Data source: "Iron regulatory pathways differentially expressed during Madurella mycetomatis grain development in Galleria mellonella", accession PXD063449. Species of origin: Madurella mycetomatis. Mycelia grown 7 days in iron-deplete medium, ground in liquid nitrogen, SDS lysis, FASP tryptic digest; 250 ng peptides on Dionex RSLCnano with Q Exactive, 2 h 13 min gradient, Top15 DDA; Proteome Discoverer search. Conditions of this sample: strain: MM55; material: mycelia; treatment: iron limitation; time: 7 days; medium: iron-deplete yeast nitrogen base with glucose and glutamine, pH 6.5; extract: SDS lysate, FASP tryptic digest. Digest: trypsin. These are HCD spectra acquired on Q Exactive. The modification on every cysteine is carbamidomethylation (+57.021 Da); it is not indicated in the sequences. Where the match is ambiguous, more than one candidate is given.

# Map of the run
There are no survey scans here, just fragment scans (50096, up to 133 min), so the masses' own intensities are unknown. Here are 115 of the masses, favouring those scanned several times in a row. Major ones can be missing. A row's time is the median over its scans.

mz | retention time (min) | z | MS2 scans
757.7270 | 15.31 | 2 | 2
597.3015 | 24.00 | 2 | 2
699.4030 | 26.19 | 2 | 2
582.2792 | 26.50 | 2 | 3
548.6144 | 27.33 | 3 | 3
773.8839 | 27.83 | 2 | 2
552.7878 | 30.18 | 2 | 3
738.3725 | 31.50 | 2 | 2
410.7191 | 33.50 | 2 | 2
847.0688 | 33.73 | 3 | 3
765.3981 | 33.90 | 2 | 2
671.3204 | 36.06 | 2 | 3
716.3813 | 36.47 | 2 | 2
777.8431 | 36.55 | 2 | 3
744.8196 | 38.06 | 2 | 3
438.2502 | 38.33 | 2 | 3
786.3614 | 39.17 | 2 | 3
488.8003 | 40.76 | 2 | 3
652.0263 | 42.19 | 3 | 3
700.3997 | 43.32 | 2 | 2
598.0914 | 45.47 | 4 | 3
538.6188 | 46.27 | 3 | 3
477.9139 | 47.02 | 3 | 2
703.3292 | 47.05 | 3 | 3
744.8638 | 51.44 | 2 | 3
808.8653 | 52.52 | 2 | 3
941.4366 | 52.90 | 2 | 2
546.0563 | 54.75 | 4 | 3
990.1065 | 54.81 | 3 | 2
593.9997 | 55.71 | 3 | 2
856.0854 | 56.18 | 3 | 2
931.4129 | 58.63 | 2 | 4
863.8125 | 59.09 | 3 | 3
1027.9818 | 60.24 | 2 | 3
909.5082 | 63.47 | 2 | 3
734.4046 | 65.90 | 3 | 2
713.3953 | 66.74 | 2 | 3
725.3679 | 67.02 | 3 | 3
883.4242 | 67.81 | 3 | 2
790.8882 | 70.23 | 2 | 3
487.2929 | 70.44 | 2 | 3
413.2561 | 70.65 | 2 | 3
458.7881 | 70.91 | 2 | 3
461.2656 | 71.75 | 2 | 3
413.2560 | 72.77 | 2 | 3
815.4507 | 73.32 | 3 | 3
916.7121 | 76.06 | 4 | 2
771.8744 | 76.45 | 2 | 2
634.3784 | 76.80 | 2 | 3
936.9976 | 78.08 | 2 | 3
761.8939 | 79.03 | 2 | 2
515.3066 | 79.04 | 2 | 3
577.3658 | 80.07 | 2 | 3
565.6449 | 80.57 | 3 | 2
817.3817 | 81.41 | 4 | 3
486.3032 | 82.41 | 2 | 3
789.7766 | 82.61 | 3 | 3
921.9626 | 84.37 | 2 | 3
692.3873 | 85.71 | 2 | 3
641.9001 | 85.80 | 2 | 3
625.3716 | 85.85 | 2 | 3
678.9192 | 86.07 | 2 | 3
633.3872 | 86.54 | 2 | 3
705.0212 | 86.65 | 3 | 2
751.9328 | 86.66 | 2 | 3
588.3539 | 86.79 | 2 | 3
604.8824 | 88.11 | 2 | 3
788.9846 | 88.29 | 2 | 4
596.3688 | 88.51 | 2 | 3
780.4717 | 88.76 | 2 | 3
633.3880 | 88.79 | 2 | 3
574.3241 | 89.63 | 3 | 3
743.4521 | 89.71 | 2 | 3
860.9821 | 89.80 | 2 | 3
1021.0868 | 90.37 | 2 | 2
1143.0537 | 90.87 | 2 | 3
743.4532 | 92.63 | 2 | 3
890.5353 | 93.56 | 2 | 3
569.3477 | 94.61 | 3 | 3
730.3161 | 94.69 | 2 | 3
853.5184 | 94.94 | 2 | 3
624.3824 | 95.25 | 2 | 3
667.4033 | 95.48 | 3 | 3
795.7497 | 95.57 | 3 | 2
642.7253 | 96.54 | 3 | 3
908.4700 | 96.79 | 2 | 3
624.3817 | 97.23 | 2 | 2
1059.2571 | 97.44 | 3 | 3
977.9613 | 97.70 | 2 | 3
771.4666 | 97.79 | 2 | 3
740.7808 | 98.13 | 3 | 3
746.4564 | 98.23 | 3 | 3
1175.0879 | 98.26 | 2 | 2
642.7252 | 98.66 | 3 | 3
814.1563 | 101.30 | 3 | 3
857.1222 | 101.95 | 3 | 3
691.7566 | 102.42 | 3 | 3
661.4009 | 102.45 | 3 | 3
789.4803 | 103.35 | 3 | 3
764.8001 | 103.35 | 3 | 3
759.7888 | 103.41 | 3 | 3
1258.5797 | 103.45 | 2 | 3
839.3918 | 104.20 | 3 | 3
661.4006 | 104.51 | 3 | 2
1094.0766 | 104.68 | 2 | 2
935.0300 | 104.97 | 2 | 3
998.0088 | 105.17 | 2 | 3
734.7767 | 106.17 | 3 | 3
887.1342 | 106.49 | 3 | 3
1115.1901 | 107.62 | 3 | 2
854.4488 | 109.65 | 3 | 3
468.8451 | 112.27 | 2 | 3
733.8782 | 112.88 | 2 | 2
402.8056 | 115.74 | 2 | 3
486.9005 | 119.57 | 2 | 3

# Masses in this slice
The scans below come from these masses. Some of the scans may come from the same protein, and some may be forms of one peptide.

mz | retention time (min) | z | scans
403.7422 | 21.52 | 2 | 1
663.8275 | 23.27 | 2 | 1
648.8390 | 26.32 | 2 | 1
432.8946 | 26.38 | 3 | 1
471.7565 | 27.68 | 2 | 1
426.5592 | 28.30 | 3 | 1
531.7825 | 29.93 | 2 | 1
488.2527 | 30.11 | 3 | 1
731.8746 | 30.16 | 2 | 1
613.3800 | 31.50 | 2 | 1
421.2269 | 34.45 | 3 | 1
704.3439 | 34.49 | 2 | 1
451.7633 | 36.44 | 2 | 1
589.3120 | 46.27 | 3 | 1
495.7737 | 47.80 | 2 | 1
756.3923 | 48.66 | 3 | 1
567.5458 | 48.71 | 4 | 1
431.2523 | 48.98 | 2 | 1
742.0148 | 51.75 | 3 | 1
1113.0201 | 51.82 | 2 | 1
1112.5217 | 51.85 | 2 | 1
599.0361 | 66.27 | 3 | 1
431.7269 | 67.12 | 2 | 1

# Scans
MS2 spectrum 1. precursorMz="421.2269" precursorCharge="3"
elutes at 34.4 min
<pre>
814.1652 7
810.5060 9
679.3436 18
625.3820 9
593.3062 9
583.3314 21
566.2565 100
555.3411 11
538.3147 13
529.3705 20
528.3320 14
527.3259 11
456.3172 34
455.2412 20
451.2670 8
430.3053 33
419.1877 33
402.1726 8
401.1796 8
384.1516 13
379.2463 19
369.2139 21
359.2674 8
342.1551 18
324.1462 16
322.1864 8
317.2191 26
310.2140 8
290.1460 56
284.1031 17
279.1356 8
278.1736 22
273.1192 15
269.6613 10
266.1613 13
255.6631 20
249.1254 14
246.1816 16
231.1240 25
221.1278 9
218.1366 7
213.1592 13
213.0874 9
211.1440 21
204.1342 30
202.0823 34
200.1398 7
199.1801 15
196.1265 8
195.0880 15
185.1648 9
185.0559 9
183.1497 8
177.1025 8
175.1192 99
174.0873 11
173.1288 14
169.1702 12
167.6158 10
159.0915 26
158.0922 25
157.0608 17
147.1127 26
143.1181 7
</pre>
Fragment assignments: [(175.1192, "y1"), (290.1460, "y2"), (419.1877, "y3"), (566.2565, "y4"), (679.3436, "y5"), (266.1613, "b2"), (583.3314, "b5"), (158.0922, "y1-NH3"), (273.1192, "y2-NH3"), (401.1796, "y3-H2O"), (555.3411, "a5"), (342.1551, "internal HGF"), (455.2412, "internal HGFL")]
Plausible peptides:
1. KHGFLIFEDR (0.99)
Source protein: Orotidine 5'-phosphate decarboxylase (MMYC01_201197, A0A175VS03)

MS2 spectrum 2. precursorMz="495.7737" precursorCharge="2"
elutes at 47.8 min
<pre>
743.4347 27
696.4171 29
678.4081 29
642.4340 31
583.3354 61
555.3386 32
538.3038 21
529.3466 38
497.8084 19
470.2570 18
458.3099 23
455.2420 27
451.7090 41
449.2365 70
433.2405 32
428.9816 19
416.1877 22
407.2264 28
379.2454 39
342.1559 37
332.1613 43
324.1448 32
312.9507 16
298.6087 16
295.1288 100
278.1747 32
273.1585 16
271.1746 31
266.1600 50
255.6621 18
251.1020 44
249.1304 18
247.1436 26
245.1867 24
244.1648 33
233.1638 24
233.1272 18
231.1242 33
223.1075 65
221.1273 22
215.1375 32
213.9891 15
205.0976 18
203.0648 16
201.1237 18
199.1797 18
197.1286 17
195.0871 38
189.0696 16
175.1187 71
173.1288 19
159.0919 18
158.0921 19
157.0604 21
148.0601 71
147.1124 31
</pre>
Against scan 1, this peptide measures about 271.13 Da lighter. Recurring here: scan 1's b2 and b5. Shifted by that mass: scan 1's y3 to 148.0601 (y1 here), y4 to 295.1288 (y2 here).
Fragment assignments: [(148.0601, "y1"), (295.1288, "y2"), (266.1600, "b2"), (583.3354, "b5"), (696.4171, "b6"), (249.1304, "b2-NH3"), (678.4081, "b6-H2O"), (555.3386, "a5"), (342.1559, "internal HGF"), (455.2420, "internal HGFL")]
Plausible peptides:
1. KHGFLIFE (0.98)
Source protein: Orotidine 5'-phosphate decarboxylase (MMYC01_201197, A0A175VS03)

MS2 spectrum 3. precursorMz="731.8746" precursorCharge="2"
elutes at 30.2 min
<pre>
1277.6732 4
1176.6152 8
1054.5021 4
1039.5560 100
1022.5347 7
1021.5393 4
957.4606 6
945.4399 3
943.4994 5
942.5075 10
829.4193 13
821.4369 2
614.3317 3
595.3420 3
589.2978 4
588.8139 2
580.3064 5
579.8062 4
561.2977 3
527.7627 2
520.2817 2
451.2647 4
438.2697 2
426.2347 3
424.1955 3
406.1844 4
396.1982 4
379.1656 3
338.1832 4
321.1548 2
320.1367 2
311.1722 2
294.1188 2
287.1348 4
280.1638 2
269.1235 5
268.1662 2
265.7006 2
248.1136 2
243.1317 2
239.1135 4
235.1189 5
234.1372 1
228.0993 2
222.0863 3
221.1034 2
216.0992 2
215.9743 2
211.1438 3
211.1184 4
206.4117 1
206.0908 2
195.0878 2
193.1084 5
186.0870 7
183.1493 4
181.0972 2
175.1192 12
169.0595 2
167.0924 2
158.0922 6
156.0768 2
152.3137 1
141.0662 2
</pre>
Fragment assignments: [(175.1192, "y1"), (338.1832, "y2"), (451.2647, "y3"), (614.3317, "y4"), (829.4193, "y6"), (942.5075, "y7"), (1039.5560, "y8"), (520.2817, "y8++"), (1176.6152, "y9"), (588.8139, "y9++"), (1277.6732, "y10"), (186.0870, "b2"), (287.1348, "b3"), (424.1955, "b4"), (321.1548, "y2-NH3"), (1021.5393, "y8-H2O"), (1022.5347, "y8-NH3"), (579.8062, "y9-H2O++"), (580.3064, "y9-NH3++"), (169.0595, "b2-NH3"), (269.1235, "b3-H2O"), (406.1844, "b4-H2O"), (158.0922, "a2"), (396.1982, "a4"), (183.1493, "internal PL-CO"), (211.1184, "internal TH-CO"), (211.1438, "internal PL"), (216.0992, "internal SQ"), (221.1034, "internal TH-H2O"), (235.1189, "internal HP"), (239.1135, "internal TH"), (426.2347, "internal PLSQ"), (589.2978, "internal PLSQY")]
Plausible peptides:
1. NATHPLSQYLYR (0.99)
Source protein: Orotidine 5'-phosphate decarboxylase (MMYC01_201197, A0A175VS03)

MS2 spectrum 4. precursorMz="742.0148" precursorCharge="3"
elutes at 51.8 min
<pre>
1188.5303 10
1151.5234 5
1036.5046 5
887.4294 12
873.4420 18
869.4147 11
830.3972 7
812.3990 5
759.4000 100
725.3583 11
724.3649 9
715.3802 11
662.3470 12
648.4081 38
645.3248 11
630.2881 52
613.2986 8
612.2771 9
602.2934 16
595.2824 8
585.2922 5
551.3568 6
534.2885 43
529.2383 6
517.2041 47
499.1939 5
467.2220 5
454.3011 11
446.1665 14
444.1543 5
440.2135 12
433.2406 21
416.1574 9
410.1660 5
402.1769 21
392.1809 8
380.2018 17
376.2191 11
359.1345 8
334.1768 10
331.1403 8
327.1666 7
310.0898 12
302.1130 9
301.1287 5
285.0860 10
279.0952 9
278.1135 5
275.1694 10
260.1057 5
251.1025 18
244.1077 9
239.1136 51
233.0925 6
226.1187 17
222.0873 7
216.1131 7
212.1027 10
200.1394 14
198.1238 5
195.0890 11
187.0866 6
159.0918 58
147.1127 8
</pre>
Fragment assignments: [(147.1127, "y1"), (275.1694, "y3"), (376.2191, "y4"), (433.2406, "y5"), (534.2885, "y6"), (662.3470, "y7"), (759.4000, "y8"), (380.2018, "y8++"), (873.4420, "y9"), (1036.5046, "y10"), (1151.5234, "y11"), (239.1136, "b2"), (402.1769, "b3"), (517.2041, "b4"), (630.2881, "b5"), (830.3972, "b7"), (887.4294, "b8"), (1188.5303, "b10"), (200.1394, "y2-H2O"), (645.3248, "y7-NH3"), (499.1939, "b4-H2O"), (612.2771, "b5-H2O"), (725.3583, "b6-H2O"), (812.3990, "b7-H2O"), (869.4147, "b8-H2O"), (602.2934, "a5"), (198.1238, "internal PQ-CO"), (212.1027, "internal NP"), (216.1131, "internal GW-CO"), (226.1187, "internal PQ"), (244.1077, "internal GW"), (251.1025, "internal YD-CO"), (278.1135, "internal YN"), (279.0952, "internal YD"), (301.1287, "internal HY"), (302.1130, "internal WD"), (327.1666, "internal PQT"), (331.1403, "internal SGW"), (359.1345, "internal GWD"), (392.1809, "internal YDL"), (416.1574, "internal HYD"), (446.1665, "internal SGWD"), (529.2383, "internal HYDL"), (159.0918, "imm(W)")]
Plausible peptides:
1. THYDLISGWDYNPQTGTGAK (0.99)
Source protein: Orotidine 5'-phosphate decarboxylase (MMYC01_201197, A0A175VS03)

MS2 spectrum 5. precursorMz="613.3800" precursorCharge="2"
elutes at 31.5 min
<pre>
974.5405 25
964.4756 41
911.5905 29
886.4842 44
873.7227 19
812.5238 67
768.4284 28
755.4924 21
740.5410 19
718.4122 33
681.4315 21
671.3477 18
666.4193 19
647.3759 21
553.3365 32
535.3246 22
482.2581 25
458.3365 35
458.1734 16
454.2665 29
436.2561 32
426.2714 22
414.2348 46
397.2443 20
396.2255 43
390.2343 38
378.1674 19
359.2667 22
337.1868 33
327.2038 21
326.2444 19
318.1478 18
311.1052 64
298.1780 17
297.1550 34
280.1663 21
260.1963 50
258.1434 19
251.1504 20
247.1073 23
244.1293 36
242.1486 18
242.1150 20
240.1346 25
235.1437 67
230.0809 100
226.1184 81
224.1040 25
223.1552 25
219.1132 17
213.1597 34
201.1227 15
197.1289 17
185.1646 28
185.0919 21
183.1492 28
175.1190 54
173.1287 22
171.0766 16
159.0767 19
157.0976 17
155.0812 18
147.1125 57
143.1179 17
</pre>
Fragment assignments: [(147.1125, "y1"), (260.1963, "y2"), (359.2667, "y3"), (458.3365, "y4"), (755.4924, "y7"), (812.5238, "y8"), (911.5905, "y9"), (414.2348, "b4"), (768.4284, "b8"), (297.1550, "b3-H2O"), (396.2255, "b4-H2O"), (159.0767, "a2"), (224.1040, "internal GPS-H2O"), (242.1150, "internal GPS"), (280.1663, "internal PSI-H2O"), (298.1780, "internal PSI"), (397.2443, "internal PSIV")]
Plausible peptides:
1. ADKVGPSIVVLK (0.99)
Source protein: Orotidine 5'-phosphate decarboxylase (MMYC01_201197, A0A175VS03)

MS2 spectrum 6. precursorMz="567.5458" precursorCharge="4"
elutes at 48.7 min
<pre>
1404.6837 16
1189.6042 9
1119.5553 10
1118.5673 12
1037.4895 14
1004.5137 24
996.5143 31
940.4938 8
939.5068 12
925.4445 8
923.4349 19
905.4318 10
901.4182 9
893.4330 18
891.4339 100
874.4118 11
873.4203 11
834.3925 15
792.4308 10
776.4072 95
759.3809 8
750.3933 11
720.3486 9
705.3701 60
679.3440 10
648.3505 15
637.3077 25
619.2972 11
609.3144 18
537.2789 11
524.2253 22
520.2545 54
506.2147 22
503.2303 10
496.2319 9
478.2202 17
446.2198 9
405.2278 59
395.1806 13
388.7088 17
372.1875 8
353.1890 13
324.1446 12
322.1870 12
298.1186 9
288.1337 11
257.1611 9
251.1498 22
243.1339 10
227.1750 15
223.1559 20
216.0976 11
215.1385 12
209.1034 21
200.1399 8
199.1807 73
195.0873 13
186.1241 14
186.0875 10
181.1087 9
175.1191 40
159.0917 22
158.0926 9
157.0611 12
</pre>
Fragment assignments: [(175.1191, "y1"), (405.2278, "y3"), (520.2545, "y4"), (648.3505, "y5"), (705.3701, "y6"), (353.1890, "y6++"), (776.4072, "y7"), (388.7088, "y7++"), (891.4339, "y8"), (446.2198, "y8++"), (1004.5137, "y9"), (1118.5673, "y10"), (1189.6042, "y11"), (1404.6837, "y13"), (227.1750, "b2"), (750.3933, "b6"), (158.0926, "y1-NH3"), (257.1611, "y2-NH3"), (503.2303, "y4-NH3"), (873.4203, "y8-H2O"), (874.4118, "y8-NH3"), (199.1807, "a2"), (181.1087, "internal AH-CO"), (186.0875, "internal NA"), (186.1241, "internal GK"), (209.1034, "internal AH"), (215.1385, "internal IT"), (216.0976, "internal TN"), (223.1559, "internal HI-CO"), (243.1339, "internal IE"), (251.1498, "internal HI"), (322.1870, "internal AHI"), (372.1875, "internal DAGK"), (395.1806, "internal WAH"), (524.2253, "internal EWAH"), (159.0917, "imm(W)")]
Plausible peptides:
1. IIEWAHITNANIDAGKDMVR (0.99)
Source protein: Orotidine 5'-phosphate decarboxylase (MMYC01_201197, A0A175VS03)

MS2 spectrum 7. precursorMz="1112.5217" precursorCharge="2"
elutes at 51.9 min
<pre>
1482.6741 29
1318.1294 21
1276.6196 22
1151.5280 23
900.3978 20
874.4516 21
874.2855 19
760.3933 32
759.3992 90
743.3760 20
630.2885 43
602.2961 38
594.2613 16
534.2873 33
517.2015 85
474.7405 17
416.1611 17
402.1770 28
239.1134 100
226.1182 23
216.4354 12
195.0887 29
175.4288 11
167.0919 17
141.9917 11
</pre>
The same neutral mass as scan 4, at another charge and at about the same time. The peaks in common include that scan's b2, b3, b4, b5, y6, y8 and y11.
Fragment assignments: [(534.2873, "y6"), (759.3992, "y8"), (1151.5280, "y11"), (239.1134, "b2"), (402.1770, "b3"), (517.2015, "b4"), (630.2885, "b5"), (743.3760, "b6"), (602.2961, "a5"), (226.1182, "internal PQ")]
Plausible peptides:
1. THYDLISGWDYNPQTGTGAK (0.90)
Source protein: Orotidine 5'-phosphate decarboxylase (MMYC01_201197, A0A175VS03)

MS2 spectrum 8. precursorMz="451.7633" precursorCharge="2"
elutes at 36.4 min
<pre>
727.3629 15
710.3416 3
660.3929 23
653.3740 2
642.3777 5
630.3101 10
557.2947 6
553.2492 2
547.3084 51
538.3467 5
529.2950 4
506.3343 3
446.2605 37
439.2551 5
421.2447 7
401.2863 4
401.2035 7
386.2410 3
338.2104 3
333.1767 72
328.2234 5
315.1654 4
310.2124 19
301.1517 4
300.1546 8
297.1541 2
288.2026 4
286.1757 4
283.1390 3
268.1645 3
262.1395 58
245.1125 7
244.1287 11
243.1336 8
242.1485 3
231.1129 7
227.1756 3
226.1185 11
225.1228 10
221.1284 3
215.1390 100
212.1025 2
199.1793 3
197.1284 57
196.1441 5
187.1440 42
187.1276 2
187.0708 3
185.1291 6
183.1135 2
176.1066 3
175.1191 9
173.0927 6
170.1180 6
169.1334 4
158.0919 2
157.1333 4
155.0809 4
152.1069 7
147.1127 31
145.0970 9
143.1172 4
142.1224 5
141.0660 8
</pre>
Fragment assignments: [(147.1127, "y1"), (262.1395, "y2"), (333.1767, "y3"), (446.2605, "y4"), (547.3084, "y5"), (660.3929, "y6"), (243.1336, "b2"), (244.1287, "y2-H2O"), (245.1125, "y2-NH3"), (315.1654, "y3-H2O"), (529.2950, "y5-H2O"), (642.3777, "y6-H2O"), (225.1228, "b2-H2O"), (338.2104, "b3-H2O"), (439.2551, "b4-H2O"), (215.1390, "a2"), (328.2234, "a3"), (157.1333, "internal LA-CO"), (185.1291, "internal LA"), (187.0708, "internal AD"), (199.1793, "internal LL-CO"), (227.1756, "internal LL"), (268.1645, "internal TLA-H2O"), (286.1757, "internal TLA"), (300.1546, "internal LAD"), (401.2035, "internal TLAD")]
Plausible peptides:
1. ELLTLADK (0.99)
Source protein: Orotidine 5'-phosphate decarboxylase (MMYC01_201197, A0A175VS03)

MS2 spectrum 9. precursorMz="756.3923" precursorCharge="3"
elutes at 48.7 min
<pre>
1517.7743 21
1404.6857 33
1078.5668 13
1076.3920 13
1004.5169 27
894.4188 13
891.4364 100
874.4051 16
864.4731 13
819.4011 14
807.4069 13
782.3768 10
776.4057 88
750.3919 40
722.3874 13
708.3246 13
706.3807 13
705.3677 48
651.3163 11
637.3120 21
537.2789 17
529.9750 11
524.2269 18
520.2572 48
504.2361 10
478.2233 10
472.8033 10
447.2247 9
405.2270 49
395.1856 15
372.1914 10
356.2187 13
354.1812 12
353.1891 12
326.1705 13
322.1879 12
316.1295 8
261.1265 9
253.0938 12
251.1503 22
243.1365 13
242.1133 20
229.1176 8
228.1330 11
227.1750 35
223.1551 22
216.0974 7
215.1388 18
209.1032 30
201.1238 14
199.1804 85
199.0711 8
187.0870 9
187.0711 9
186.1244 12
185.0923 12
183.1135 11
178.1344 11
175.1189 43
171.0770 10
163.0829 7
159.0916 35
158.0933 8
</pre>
Same neutral mass as scan 6, in a different charge state and at about the same time. The peaks in common include that scan's y3, y4, y6, y6++, y7, y8, y9 and y13.
Fragment assignments: [(175.1189, "y1"), (405.2270, "y3"), (520.2572, "y4"), (705.3677, "y6"), (353.1891, "y6++"), (776.4057, "y7"), (891.4364, "y8"), (1004.5169, "y9"), (1404.6857, "y13"), (1517.7743, "y14"), (227.1750, "b2"), (356.2187, "b3"), (750.3919, "b6"), (1078.5668, "b9"), (158.0933, "y1-NH3"), (874.4051, "y8-NH3"), (819.4011, "y15-NH3++"), (199.1804, "a2"), (186.1244, "internal GK"), (187.0711, "internal DA"), (201.1238, "internal ID-CO"), (209.1032, "internal AH"), (215.1388, "internal IT"), (216.0974, "internal TN"), (223.1551, "internal HI-CO"), (228.1330, "internal NI"), (229.1176, "internal ID"), (251.1503, "internal HI"), (316.1295, "internal EW"), (322.1879, "internal AHI"), (524.2269, "internal EWAH"), (159.0916, "imm(W)")]
Plausible peptides:
1. IIEWAHITNANIDAGKDMVR (0.99)
Source protein: Orotidine 5'-phosphate decarboxylase (MMYC01_201197, A0A175VS03)

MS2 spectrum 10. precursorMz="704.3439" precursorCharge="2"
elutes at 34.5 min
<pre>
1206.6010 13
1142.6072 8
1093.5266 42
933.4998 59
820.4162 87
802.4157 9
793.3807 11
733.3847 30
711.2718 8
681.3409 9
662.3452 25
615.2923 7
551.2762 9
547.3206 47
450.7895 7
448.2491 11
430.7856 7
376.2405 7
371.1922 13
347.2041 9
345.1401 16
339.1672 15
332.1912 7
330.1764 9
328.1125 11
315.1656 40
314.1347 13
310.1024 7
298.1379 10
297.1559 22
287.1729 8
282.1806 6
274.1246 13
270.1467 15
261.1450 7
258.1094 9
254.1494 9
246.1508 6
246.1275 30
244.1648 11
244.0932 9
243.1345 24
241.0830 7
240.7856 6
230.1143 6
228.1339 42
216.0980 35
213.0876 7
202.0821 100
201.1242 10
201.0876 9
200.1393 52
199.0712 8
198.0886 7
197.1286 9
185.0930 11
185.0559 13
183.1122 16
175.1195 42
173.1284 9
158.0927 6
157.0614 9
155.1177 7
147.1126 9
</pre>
Fragment assignments: [(175.1195, "y1"), (347.2041, "y3"), (448.2491, "y4"), (547.3206, "y5"), (662.3452, "y6"), (733.3847, "y7"), (820.4162, "y8"), (933.4998, "y9"), (1093.5266, "y10"), (1206.6010, "y11"), (202.0821, "b2"), (315.1656, "b3"), (158.0927, "y1-NH3"), (330.1764, "y3-NH3"), (185.0559, "b2-NH3"), (297.1559, "b3-H2O"), (298.1379, "b3-NH3"), (287.1729, "a3"), (173.1284, "internal LS-CO"), (183.1122, "internal LS-H2O"), (200.1393, "internal NL-CO"), (201.1242, "internal LS"), (228.1339, "internal NL")]
Plausible peptides:
1. SNLCLSADVTTAR (0.90)
Source protein: Orotidine 5'-phosphate decarboxylase (MMYC01_201197, A0A175VS03)

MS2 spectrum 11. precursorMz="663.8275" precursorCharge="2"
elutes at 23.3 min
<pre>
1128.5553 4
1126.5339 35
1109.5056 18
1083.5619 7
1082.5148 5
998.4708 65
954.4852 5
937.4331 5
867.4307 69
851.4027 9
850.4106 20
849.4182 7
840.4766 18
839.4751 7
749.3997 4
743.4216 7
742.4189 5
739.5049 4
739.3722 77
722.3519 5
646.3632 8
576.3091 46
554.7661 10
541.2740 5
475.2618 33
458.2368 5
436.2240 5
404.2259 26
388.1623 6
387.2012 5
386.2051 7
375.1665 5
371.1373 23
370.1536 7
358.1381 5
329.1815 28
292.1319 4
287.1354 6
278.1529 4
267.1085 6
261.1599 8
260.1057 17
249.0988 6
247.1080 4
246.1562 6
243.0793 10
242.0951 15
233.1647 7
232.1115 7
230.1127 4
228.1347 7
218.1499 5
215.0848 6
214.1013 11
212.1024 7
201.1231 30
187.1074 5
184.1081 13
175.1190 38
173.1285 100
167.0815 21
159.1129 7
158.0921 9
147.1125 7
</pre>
Fragment assignments: [(175.1190, "y1"), (246.1562, "y2"), (404.2259, "y4"), (475.2618, "y5"), (576.3091, "y6"), (739.3722, "y7"), (867.4307, "y8"), (998.4708, "y9"), (1126.5339, "y10"), (201.1231, "b2"), (329.1815, "b3"), (158.0921, "y1-NH3"), (387.2012, "y4-NH3"), (458.2368, "y5-NH3"), (722.3519, "y7-NH3"), (849.4182, "y8-H2O"), (850.4106, "y8-NH3"), (1109.5056, "y10-NH3"), (554.7661, "y10-H2O++"), (173.1285, "a2"), (212.1024, "internal TAG-H2O"), (228.1347, "internal VQ"), (230.1127, "internal TAG"), (232.1115, "internal QM-CO"), (260.1057, "internal QM"), (388.1623, "internal QMQ")]
Plausible peptides:
1. TVQMQYTAGTAR (0.99)
Source protein: Orotidine 5'-phosphate decarboxylase (MMYC01_201197, A0A175VS03)

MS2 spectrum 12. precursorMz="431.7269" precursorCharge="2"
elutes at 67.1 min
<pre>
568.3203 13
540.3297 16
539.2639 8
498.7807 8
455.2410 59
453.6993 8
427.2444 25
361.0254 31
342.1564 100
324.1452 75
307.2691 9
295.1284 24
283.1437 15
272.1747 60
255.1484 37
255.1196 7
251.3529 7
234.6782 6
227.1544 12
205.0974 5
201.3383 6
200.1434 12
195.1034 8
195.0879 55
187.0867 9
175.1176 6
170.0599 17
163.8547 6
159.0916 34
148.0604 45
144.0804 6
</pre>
Relative to scan 2, the neutral mass is about 128.09 Da lighter. Shared peaks include that scan's y1 and y2. Shifted by that mass: scan 2's b5 to 455.2410 (b4 here), b6 to 568.3203 (b5 here).
Fragment assignments: [(148.0604, "y1"), (295.1284, "y2"), (195.0879, "b2"), (342.1564, "b3"), (455.2410, "b4"), (568.3203, "b5"), (324.1452, "b3-H2O"), (427.2444, "a4"), (540.3297, "a5"), (205.0974, "internal GF")]
Plausible peptides:
1. HGFLIFE (0.98)
Source protein: Orotidine 5'-phosphate decarboxylase (MMYC01_201197, A0A175VS03)

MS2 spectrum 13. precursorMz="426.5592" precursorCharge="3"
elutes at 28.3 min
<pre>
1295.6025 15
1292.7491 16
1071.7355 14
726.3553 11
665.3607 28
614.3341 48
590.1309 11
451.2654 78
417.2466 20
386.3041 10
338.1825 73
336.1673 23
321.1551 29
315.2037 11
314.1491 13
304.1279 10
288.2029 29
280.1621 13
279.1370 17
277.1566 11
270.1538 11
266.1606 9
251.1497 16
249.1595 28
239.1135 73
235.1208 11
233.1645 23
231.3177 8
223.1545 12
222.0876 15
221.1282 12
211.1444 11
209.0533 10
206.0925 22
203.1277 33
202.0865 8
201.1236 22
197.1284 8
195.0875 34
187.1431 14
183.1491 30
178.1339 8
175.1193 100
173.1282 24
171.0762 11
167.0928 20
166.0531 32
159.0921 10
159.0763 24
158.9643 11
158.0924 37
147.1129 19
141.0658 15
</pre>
Relative to scan 3, the neutral mass is about 185.08 Da lighter. Shared peaks include scan 3's y1, y2, y3 and y4. Moved by the same mass: that scan's b4 to 239.1135 (b2 here).
Fragment assignments: [(175.1193, "y1"), (338.1825, "y2"), (451.2654, "y3"), (614.3341, "y4"), (239.1135, "b2"), (336.1673, "b3"), (158.0924, "y1-NH3"), (321.1551, "y2-NH3")]
Plausible peptides:
1. THPLSQYLYR (0.99)
Source protein: Orotidine 5'-phosphate decarboxylase (MMYC01_201197, A0A175VS03)

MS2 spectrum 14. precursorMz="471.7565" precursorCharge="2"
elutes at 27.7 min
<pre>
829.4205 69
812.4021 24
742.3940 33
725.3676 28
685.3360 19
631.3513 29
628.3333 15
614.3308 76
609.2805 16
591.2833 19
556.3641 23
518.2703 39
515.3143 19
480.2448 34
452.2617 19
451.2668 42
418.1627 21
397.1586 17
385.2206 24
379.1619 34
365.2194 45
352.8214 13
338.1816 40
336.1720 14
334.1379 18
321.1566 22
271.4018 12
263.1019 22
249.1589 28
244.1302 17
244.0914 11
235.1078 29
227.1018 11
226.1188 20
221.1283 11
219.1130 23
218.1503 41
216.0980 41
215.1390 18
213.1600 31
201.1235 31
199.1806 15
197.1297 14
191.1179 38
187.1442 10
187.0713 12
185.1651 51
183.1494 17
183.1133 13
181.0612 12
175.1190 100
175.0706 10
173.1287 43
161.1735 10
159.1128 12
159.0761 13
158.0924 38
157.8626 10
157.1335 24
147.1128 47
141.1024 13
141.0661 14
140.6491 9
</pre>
Relative to scan 13, the neutral mass is about 335.16 Da lighter. The peaks in common include scan 13's y1, y2, y3 and y4.
Fragment assignments: [(175.1190, "y1"), (338.1816, "y2"), (451.2668, "y3"), (614.3308, "y4"), (742.3940, "y5"), (829.4205, "y6"), (201.1235, "b2"), (158.0924, "y1-NH3"), (321.1566, "y2-NH3"), (725.3676, "y5-NH3"), (812.4021, "y6-NH3"), (183.1133, "b2-H2O"), (173.1287, "a2"), (379.1619, "internal SQY")]
Plausible peptides:
1. LSQYLYR (0.99)
Source protein: Orotidine 5'-phosphate decarboxylase (MMYC01_201197, A0A175VS03)

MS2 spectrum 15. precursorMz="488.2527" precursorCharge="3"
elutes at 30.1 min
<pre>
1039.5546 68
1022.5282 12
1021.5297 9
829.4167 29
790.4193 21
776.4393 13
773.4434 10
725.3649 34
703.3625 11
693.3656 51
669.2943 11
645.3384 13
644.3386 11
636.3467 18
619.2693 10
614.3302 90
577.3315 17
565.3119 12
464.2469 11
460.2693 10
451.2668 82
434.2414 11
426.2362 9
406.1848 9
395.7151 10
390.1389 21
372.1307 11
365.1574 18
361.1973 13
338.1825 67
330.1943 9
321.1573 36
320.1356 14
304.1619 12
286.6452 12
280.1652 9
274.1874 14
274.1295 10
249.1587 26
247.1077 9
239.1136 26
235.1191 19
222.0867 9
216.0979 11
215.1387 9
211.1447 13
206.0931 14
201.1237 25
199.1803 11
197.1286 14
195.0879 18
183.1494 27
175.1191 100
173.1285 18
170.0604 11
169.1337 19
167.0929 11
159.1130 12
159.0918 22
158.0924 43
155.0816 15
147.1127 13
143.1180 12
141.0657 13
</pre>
The same neutral mass as scan 3, in a different charge state and at about the same time. Recurring here: scan 3's y1, y2, y3, y4, y6 and y8.
Fragment assignments: [(175.1191, "y1"), (338.1825, "y2"), (451.2668, "y3"), (614.3302, "y4"), (829.4167, "y6"), (1039.5546, "y8"), (321.1573, "y2-NH3"), (434.2414, "y3-NH3"), (725.3649, "y5-NH3"), (1022.5282, "y8-NH3"), (406.1848, "b4-H2O"), (158.0924, "a2"), (173.1285, "internal LS-CO"), (183.1494, "internal PL-CO"), (201.1237, "internal LS"), (211.1447, "internal PL"), (216.0979, "internal SQ"), (235.1191, "internal HP"), (239.1136, "internal TH"), (426.2362, "internal PLSQ")]
Plausible peptides:
1. NATHPLSQYLYR (0.99)
Source protein: Orotidine 5'-phosphate decarboxylase (MMYC01_201197, A0A175VS03)

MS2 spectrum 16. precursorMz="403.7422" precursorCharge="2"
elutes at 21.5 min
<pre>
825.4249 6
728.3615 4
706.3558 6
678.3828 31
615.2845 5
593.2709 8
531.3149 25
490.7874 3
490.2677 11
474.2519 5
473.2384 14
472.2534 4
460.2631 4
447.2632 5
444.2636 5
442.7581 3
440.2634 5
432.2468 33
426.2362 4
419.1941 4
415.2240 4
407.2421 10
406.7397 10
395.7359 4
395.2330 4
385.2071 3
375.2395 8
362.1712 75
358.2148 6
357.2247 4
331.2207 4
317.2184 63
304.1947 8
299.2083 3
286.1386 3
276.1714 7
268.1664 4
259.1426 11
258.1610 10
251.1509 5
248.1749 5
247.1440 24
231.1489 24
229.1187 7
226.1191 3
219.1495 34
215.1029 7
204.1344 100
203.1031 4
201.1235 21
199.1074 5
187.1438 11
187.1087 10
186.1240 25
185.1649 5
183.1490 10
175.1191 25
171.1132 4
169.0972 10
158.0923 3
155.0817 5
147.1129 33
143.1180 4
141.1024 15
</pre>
Fragment assignments: [(147.1129, "y1"), (204.1344, "y2"), (317.2184, "y3"), (432.2468, "y4"), (531.3149, "y5"), (678.3828, "y6"), (276.1714, "b2"), (375.2395, "b3"), (490.2677, "b4"), (186.1240, "y2-H2O"), (187.1087, "y2-NH3"), (299.2083, "y3-H2O"), (258.1610, "b2-H2O"), (259.1426, "b2-NH3"), (357.2247, "b3-H2O"), (358.2148, "b3-NH3"), (472.2534, "b4-H2O"), (473.2384, "b4-NH3"), (248.1749, "a2"), (395.2330, "prec-NH3++"), (143.1180, "internal IG-CO"), (171.1132, "internal IG"), (201.1235, "internal DI-CO"), (215.1029, "internal VD"), (219.1495, "internal FV-CO"), (229.1187, "internal DI"), (247.1440, "internal FV"), (286.1386, "internal DIG"), (362.1712, "internal FVD"), (385.2071, "internal VDIG"), (395.7359, "prec-NH3++ isotope")]
Plausible peptides:
1. KFVDIGK (0.99)
Source protein: Orotidine 5'-phosphate decarboxylase (MMYC01_201197, A0A175VS03)

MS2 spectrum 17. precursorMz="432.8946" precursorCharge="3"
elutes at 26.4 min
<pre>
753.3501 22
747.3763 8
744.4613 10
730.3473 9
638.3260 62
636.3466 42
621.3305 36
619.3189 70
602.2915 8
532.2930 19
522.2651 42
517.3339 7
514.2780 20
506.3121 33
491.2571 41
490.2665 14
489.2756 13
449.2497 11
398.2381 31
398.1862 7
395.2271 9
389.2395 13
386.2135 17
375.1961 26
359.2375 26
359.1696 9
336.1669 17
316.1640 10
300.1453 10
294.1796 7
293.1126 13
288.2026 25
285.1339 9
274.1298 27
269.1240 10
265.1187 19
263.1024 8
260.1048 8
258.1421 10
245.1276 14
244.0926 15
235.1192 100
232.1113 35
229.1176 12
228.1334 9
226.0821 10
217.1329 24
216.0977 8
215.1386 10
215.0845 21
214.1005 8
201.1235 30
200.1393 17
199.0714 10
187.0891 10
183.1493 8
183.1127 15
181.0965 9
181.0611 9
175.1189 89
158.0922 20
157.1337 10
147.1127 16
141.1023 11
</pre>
Fragment assignments: [(175.1189, "y1"), (375.1961, "y3"), (522.2651, "y4"), (619.3189, "y5"), (747.3763, "y6"), (235.1192, "b2"), (336.1669, "b3"), (449.2497, "b4"), (158.0922, "y1-NH3"), (602.2915, "y5-NH3"), (730.3473, "y6-NH3"), (532.2930, "b5-H2O"), (316.1640, "internal PFA")]
Plausible peptides:
1. HPTLTQPFAER (0.99)
Source protein: Orotidine 5'-phosphate decarboxylase (MMYC01_201197, A0A175VS03)

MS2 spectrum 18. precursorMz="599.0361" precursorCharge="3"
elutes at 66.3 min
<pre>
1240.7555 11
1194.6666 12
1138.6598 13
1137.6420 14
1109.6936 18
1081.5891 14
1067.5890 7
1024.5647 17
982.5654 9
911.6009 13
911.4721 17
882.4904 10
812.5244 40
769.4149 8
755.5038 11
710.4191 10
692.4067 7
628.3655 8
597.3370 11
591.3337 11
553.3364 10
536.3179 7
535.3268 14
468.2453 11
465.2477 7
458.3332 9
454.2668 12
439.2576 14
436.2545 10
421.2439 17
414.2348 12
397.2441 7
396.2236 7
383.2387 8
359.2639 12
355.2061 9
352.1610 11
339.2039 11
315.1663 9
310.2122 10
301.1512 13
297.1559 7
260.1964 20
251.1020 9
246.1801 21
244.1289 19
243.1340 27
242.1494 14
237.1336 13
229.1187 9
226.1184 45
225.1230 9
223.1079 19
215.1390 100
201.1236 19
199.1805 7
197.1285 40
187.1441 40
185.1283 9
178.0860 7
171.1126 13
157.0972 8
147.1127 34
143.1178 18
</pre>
Relative to scan 5, this peptide measures about 569.34 Da heavier. Recurring here: that scan's y1, y2, y3, y4, y7 and y8.
Fragment assignments: [(147.1127, "y1"), (260.1964, "y2"), (359.2639, "y3"), (458.3332, "y4"), (755.5038, "y7"), (812.5244, "y8"), (243.1340, "b2"), (1137.6420, "b11"), (225.1230, "b2-H2O"), (439.2576, "b4-H2O"), (215.1390, "a2"), (315.1663, "internal ADK"), (397.2441, "internal PSIV"), (414.2348, "internal ADKV")]
Plausible peptides:
1. ELLTLADKVGPSIVVLK (0.99)
Source protein: Orotidine 5'-phosphate decarboxylase (MMYC01_201197, A0A175VS03)

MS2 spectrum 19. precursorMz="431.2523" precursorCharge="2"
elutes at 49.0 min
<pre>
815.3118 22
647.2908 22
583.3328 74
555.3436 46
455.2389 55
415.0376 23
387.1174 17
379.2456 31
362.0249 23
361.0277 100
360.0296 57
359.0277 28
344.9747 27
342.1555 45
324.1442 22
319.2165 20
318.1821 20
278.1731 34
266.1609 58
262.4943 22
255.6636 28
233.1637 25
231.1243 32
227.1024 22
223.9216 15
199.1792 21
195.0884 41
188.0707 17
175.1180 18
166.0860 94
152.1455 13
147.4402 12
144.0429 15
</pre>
Compared with scan 2, the neutral mass is about 129.04 Da lighter. Shared peaks include scan 2's b2 and b5. Moved by the same mass: scan 2's y2 to 166.0860 (y1 here).
Fragment assignments: [(166.0860, "y1"), (266.1609, "b2"), (583.3328, "b5"), (555.3436, "a5"), (318.1821, "internal GFL"), (342.1555, "internal HGF"), (455.2389, "internal HGFL")]
Plausible peptides:
1. KHGFLIF (0.90)
Source protein: Orotidine 5'-phosphate decarboxylase (MMYC01_201197, A0A175VS03)

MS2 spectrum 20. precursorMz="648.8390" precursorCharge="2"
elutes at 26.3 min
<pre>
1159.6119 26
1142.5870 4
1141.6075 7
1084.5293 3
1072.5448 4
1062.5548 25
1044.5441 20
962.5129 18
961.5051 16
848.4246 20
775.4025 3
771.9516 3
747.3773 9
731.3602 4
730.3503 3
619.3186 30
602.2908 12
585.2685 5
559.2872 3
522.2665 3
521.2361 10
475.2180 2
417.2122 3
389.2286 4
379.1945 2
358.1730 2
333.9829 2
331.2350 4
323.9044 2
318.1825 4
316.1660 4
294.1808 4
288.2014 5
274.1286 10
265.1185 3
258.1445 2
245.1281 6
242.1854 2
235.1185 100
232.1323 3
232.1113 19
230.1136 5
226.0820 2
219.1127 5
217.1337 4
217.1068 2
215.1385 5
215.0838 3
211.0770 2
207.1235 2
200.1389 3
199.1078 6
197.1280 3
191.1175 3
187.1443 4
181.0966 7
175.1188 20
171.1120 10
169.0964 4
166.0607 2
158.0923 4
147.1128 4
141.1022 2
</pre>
Same neutral mass as scan 17, at another charge and at about the same time. Recurring here: that scan's b2, y1, y4, y5 and y6.
Fragment assignments: [(175.1188, "y1"), (522.2665, "y4"), (619.3186, "y5"), (747.3773, "y6"), (848.4246, "y7"), (961.5051, "y8"), (1062.5548, "y9"), (1159.6119, "y10"), (235.1185, "b2"), (775.4025, "b7"), (158.0923, "y1-NH3"), (358.1730, "y3-NH3"), (602.2908, "y5-NH3"), (730.3503, "y6-NH3"), (1044.5441, "y9-H2O"), (1141.6075, "y10-H2O"), (1142.5870, "y10-NH3"), (217.1068, "b2-H2O"), (207.1235, "a2"), (171.1120, "internal PT-CO"), (181.0966, "internal PT-H2O"), (187.1443, "internal TL-CO"), (191.1175, "internal FA-CO"), (197.1280, "internal TL-H2O"), (199.1078, "internal PT"), (215.1385, "internal TL"), (217.1337, "internal PF-CO"), (219.1127, "internal FA"), (230.1136, "internal TQ"), (245.1281, "internal PF"), (316.1660, "internal PFA"), (962.5129, "y8 isotope")]
Plausible peptides:
1. HPTLTQPFAER (0.99)
Source protein: Orotidine 5'-phosphate decarboxylase (MMYC01_201197, A0A175VS03)

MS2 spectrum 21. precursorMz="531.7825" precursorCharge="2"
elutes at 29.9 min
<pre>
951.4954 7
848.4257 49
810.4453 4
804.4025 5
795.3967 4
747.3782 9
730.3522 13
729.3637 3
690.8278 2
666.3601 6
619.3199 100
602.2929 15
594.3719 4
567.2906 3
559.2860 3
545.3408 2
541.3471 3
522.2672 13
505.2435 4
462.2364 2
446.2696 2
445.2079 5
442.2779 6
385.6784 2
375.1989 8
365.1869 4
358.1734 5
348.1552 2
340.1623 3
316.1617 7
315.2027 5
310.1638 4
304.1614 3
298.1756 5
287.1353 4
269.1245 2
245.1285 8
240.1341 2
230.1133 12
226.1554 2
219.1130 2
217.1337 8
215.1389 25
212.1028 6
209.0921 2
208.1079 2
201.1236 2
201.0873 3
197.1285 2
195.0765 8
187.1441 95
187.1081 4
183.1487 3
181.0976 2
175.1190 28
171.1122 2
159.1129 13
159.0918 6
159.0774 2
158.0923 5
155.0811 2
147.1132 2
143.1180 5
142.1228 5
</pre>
Against scan 17, the neutral mass is about 234.11 Da lighter. The peaks in common include scan 17's y1, y3, y4, y5 and y6. Shifted by that mass: scan 17's b4 to 215.1389 (b2 here).
Fragment assignments: [(175.1190, "y1"), (304.1614, "y2"), (375.1989, "y3"), (522.2672, "y4"), (619.3199, "y5"), (310.1638, "y5++"), (747.3782, "y6"), (848.4257, "y7"), (215.1389, "b2"), (158.0923, "y1-NH3"), (287.1353, "y2-NH3"), (358.1734, "y3-NH3"), (505.2435, "y4-NH3"), (602.2929, "y5-NH3"), (729.3637, "y6-H2O"), (730.3522, "y6-NH3"), (365.1869, "y6-H2O++"), (197.1285, "b2-H2O"), (298.1756, "b3-H2O"), (187.1441, "a2"), (201.0873, "internal AE"), (212.1028, "internal TQ-H2O"), (217.1337, "internal PF-CO"), (219.1130, "internal FA"), (230.1133, "internal TQ"), (245.1285, "internal PF"), (348.1552, "internal FAE"), (445.2079, "internal PFAE")]
Plausible peptides:
1. TLTQPFAER (0.99)
Source protein: Orotidine 5'-phosphate decarboxylase (MMYC01_201197, A0A175VS03)

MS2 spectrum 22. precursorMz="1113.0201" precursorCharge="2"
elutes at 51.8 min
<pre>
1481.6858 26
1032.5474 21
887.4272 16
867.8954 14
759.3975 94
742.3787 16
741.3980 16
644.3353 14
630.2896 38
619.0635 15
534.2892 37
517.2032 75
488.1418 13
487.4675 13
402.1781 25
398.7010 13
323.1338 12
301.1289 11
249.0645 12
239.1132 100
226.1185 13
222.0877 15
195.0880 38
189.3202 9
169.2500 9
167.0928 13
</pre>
Fragment assignments: [(534.2892, "y6"), (759.3975, "y8"), (1481.6858, "y14"), (239.1132, "b2"), (402.1781, "b3"), (517.2032, "b4"), (630.2896, "b5"), (887.4272, "b8"), (644.3353, "y7-H2O"), (741.3980, "y8-H2O"), (742.3787, "y8-NH3"), (226.1185, "internal PQ"), (301.1289, "internal HY")]
Plausible peptides:
1. THYDLISGWDYNPQTGTGAK with an M+1 precursor (0.90)
Source protein: Orotidine 5'-phosphate decarboxylase (MMYC01_201197, A0A175VS03)

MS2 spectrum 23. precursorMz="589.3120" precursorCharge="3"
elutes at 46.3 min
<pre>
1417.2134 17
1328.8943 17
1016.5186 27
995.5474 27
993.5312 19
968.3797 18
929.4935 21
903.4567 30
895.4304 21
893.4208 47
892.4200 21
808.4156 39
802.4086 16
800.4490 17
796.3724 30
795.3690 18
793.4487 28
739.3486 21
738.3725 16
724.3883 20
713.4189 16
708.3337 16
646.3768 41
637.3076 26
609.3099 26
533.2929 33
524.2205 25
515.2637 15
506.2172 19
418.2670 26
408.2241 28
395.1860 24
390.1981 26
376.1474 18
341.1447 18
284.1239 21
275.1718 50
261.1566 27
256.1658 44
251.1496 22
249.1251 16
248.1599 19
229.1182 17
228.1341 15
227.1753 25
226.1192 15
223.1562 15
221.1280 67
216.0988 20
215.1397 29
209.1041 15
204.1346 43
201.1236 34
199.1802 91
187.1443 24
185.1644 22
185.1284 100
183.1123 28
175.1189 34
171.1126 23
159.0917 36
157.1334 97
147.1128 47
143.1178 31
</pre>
Against scan 6, the neutral mass is about 501.24 Da lighter. Shared peaks include scan 6's b2. Moved by the same mass: that scan's y5 to 147.1128 (y1 here), y6 to 204.1346 (y2 here), y7 to 275.1718 (y3 here), y8 to 390.1981 (y4 here), y13 to 903.4567 (y9 here).
Fragment assignments: [(147.1128, "y1"), (204.1346, "y2"), (275.1718, "y3"), (390.1981, "y4"), (802.4086, "y8"), (903.4567, "y9"), (227.1753, "b2"), (199.1802, "a2"), (395.1860, "internal WAH"), (159.0917, "imm(W)")]
Plausible peptides:
1. IIEWAHITNANIDAGK (0.95)
Source protein: Orotidine 5'-phosphate decarboxylase (MMYC01_201197, A0A175VS03)

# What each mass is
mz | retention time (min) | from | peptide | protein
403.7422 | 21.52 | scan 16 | KFVDIGK | Orotidine 5'-phosphate decarboxylase (A0A175VS03)
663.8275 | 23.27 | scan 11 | TVQMQYTAGTAR | Orotidine 5'-phosphate decarboxylase (A0A175VS03)
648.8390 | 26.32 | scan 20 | HPTLTQPFAER | Orotidine 5'-phosphate decarboxylase (A0A175VS03)
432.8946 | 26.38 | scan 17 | HPTLTQPFAER | Orotidine 5'-phosphate decarboxylase (A0A175VS03)
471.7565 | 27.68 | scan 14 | LSQYLYR | Orotidine 5'-phosphate decarboxylase (A0A175VS03)
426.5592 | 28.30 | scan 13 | THPLSQYLYR | Orotidine 5'-phosphate decarboxylase (A0A175VS03)
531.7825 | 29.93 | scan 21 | TLTQPFAER | Orotidine 5'-phosphate decarboxylase (A0A175VS03)
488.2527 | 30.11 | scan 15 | NATHPLSQYLYR | Orotidine 5'-phosphate decarboxylase (A0A175VS03)
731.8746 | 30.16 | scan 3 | NATHPLSQYLYR | Orotidine 5'-phosphate decarboxylase (A0A175VS03)
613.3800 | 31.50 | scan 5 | ADKVGPSIVVLK | Orotidine 5'-phosphate decarboxylase (A0A175VS03)
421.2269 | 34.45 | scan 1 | KHGFLIFEDR | Orotidine 5'-phosphate decarboxylase (A0A175VS03)
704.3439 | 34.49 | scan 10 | SNLCLSADVTTAR | Orotidine 5'-phosphate decarboxylase (A0A175VS03)
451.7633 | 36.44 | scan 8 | ELLTLADK | Orotidine 5'-phosphate decarboxylase (A0A175VS03)
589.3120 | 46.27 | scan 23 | IIEWAHITNANIDAGK | Orotidine 5'-phosphate decarboxylase (A0A175VS03)
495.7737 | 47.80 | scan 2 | KHGFLIFE | Orotidine 5'-phosphate decarboxylase (A0A175VS03)
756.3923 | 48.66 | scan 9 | IIEWAHITNANIDAGKDMVR | Orotidine 5'-phosphate decarboxylase (A0A175VS03)
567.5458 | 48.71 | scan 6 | IIEWAHITNANIDAGKDMVR | Orotidine 5'-phosphate decarboxylase (A0A175VS03)
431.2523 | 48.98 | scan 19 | KHGFLIF | Orotidine 5'-phosphate decarboxylase (A0A175VS03)
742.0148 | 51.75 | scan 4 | THYDLISGWDYNPQTGTGAK | Orotidine 5'-phosphate decarboxylase (A0A175VS03)
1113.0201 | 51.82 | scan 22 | THYDLISGWDYNPQTGTGAK with an M+1 precursor | Orotidine 5'-phosphate decarboxylase (A0A175VS03)
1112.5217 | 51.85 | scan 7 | THYDLISGWDYNPQTGTGAK | Orotidine 5'-phosphate decarboxylase (A0A175VS03)
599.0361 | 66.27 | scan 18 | ELLTLADKVGPSIVVLK | Orotidine 5'-phosphate decarboxylase (A0A175VS03)
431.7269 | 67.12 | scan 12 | HGFLIFE | Orotidine 5'-phosphate decarboxylase (A0A175VS03)

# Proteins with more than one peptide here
- Scans 1, 2, 3, 4, 5, 6, 7, 8, 9, 10, 11, 12, 13, 14, 15, 16, 17, 18, 19, 20, 21, 22 and 23: 18 peptides of Orotidine 5'-phosphate decarboxylase (MMYC01_201197, A0A175VS03). These scans cover residues 5-15, 18-29, 36-85 and 92-140 of its 375 residues.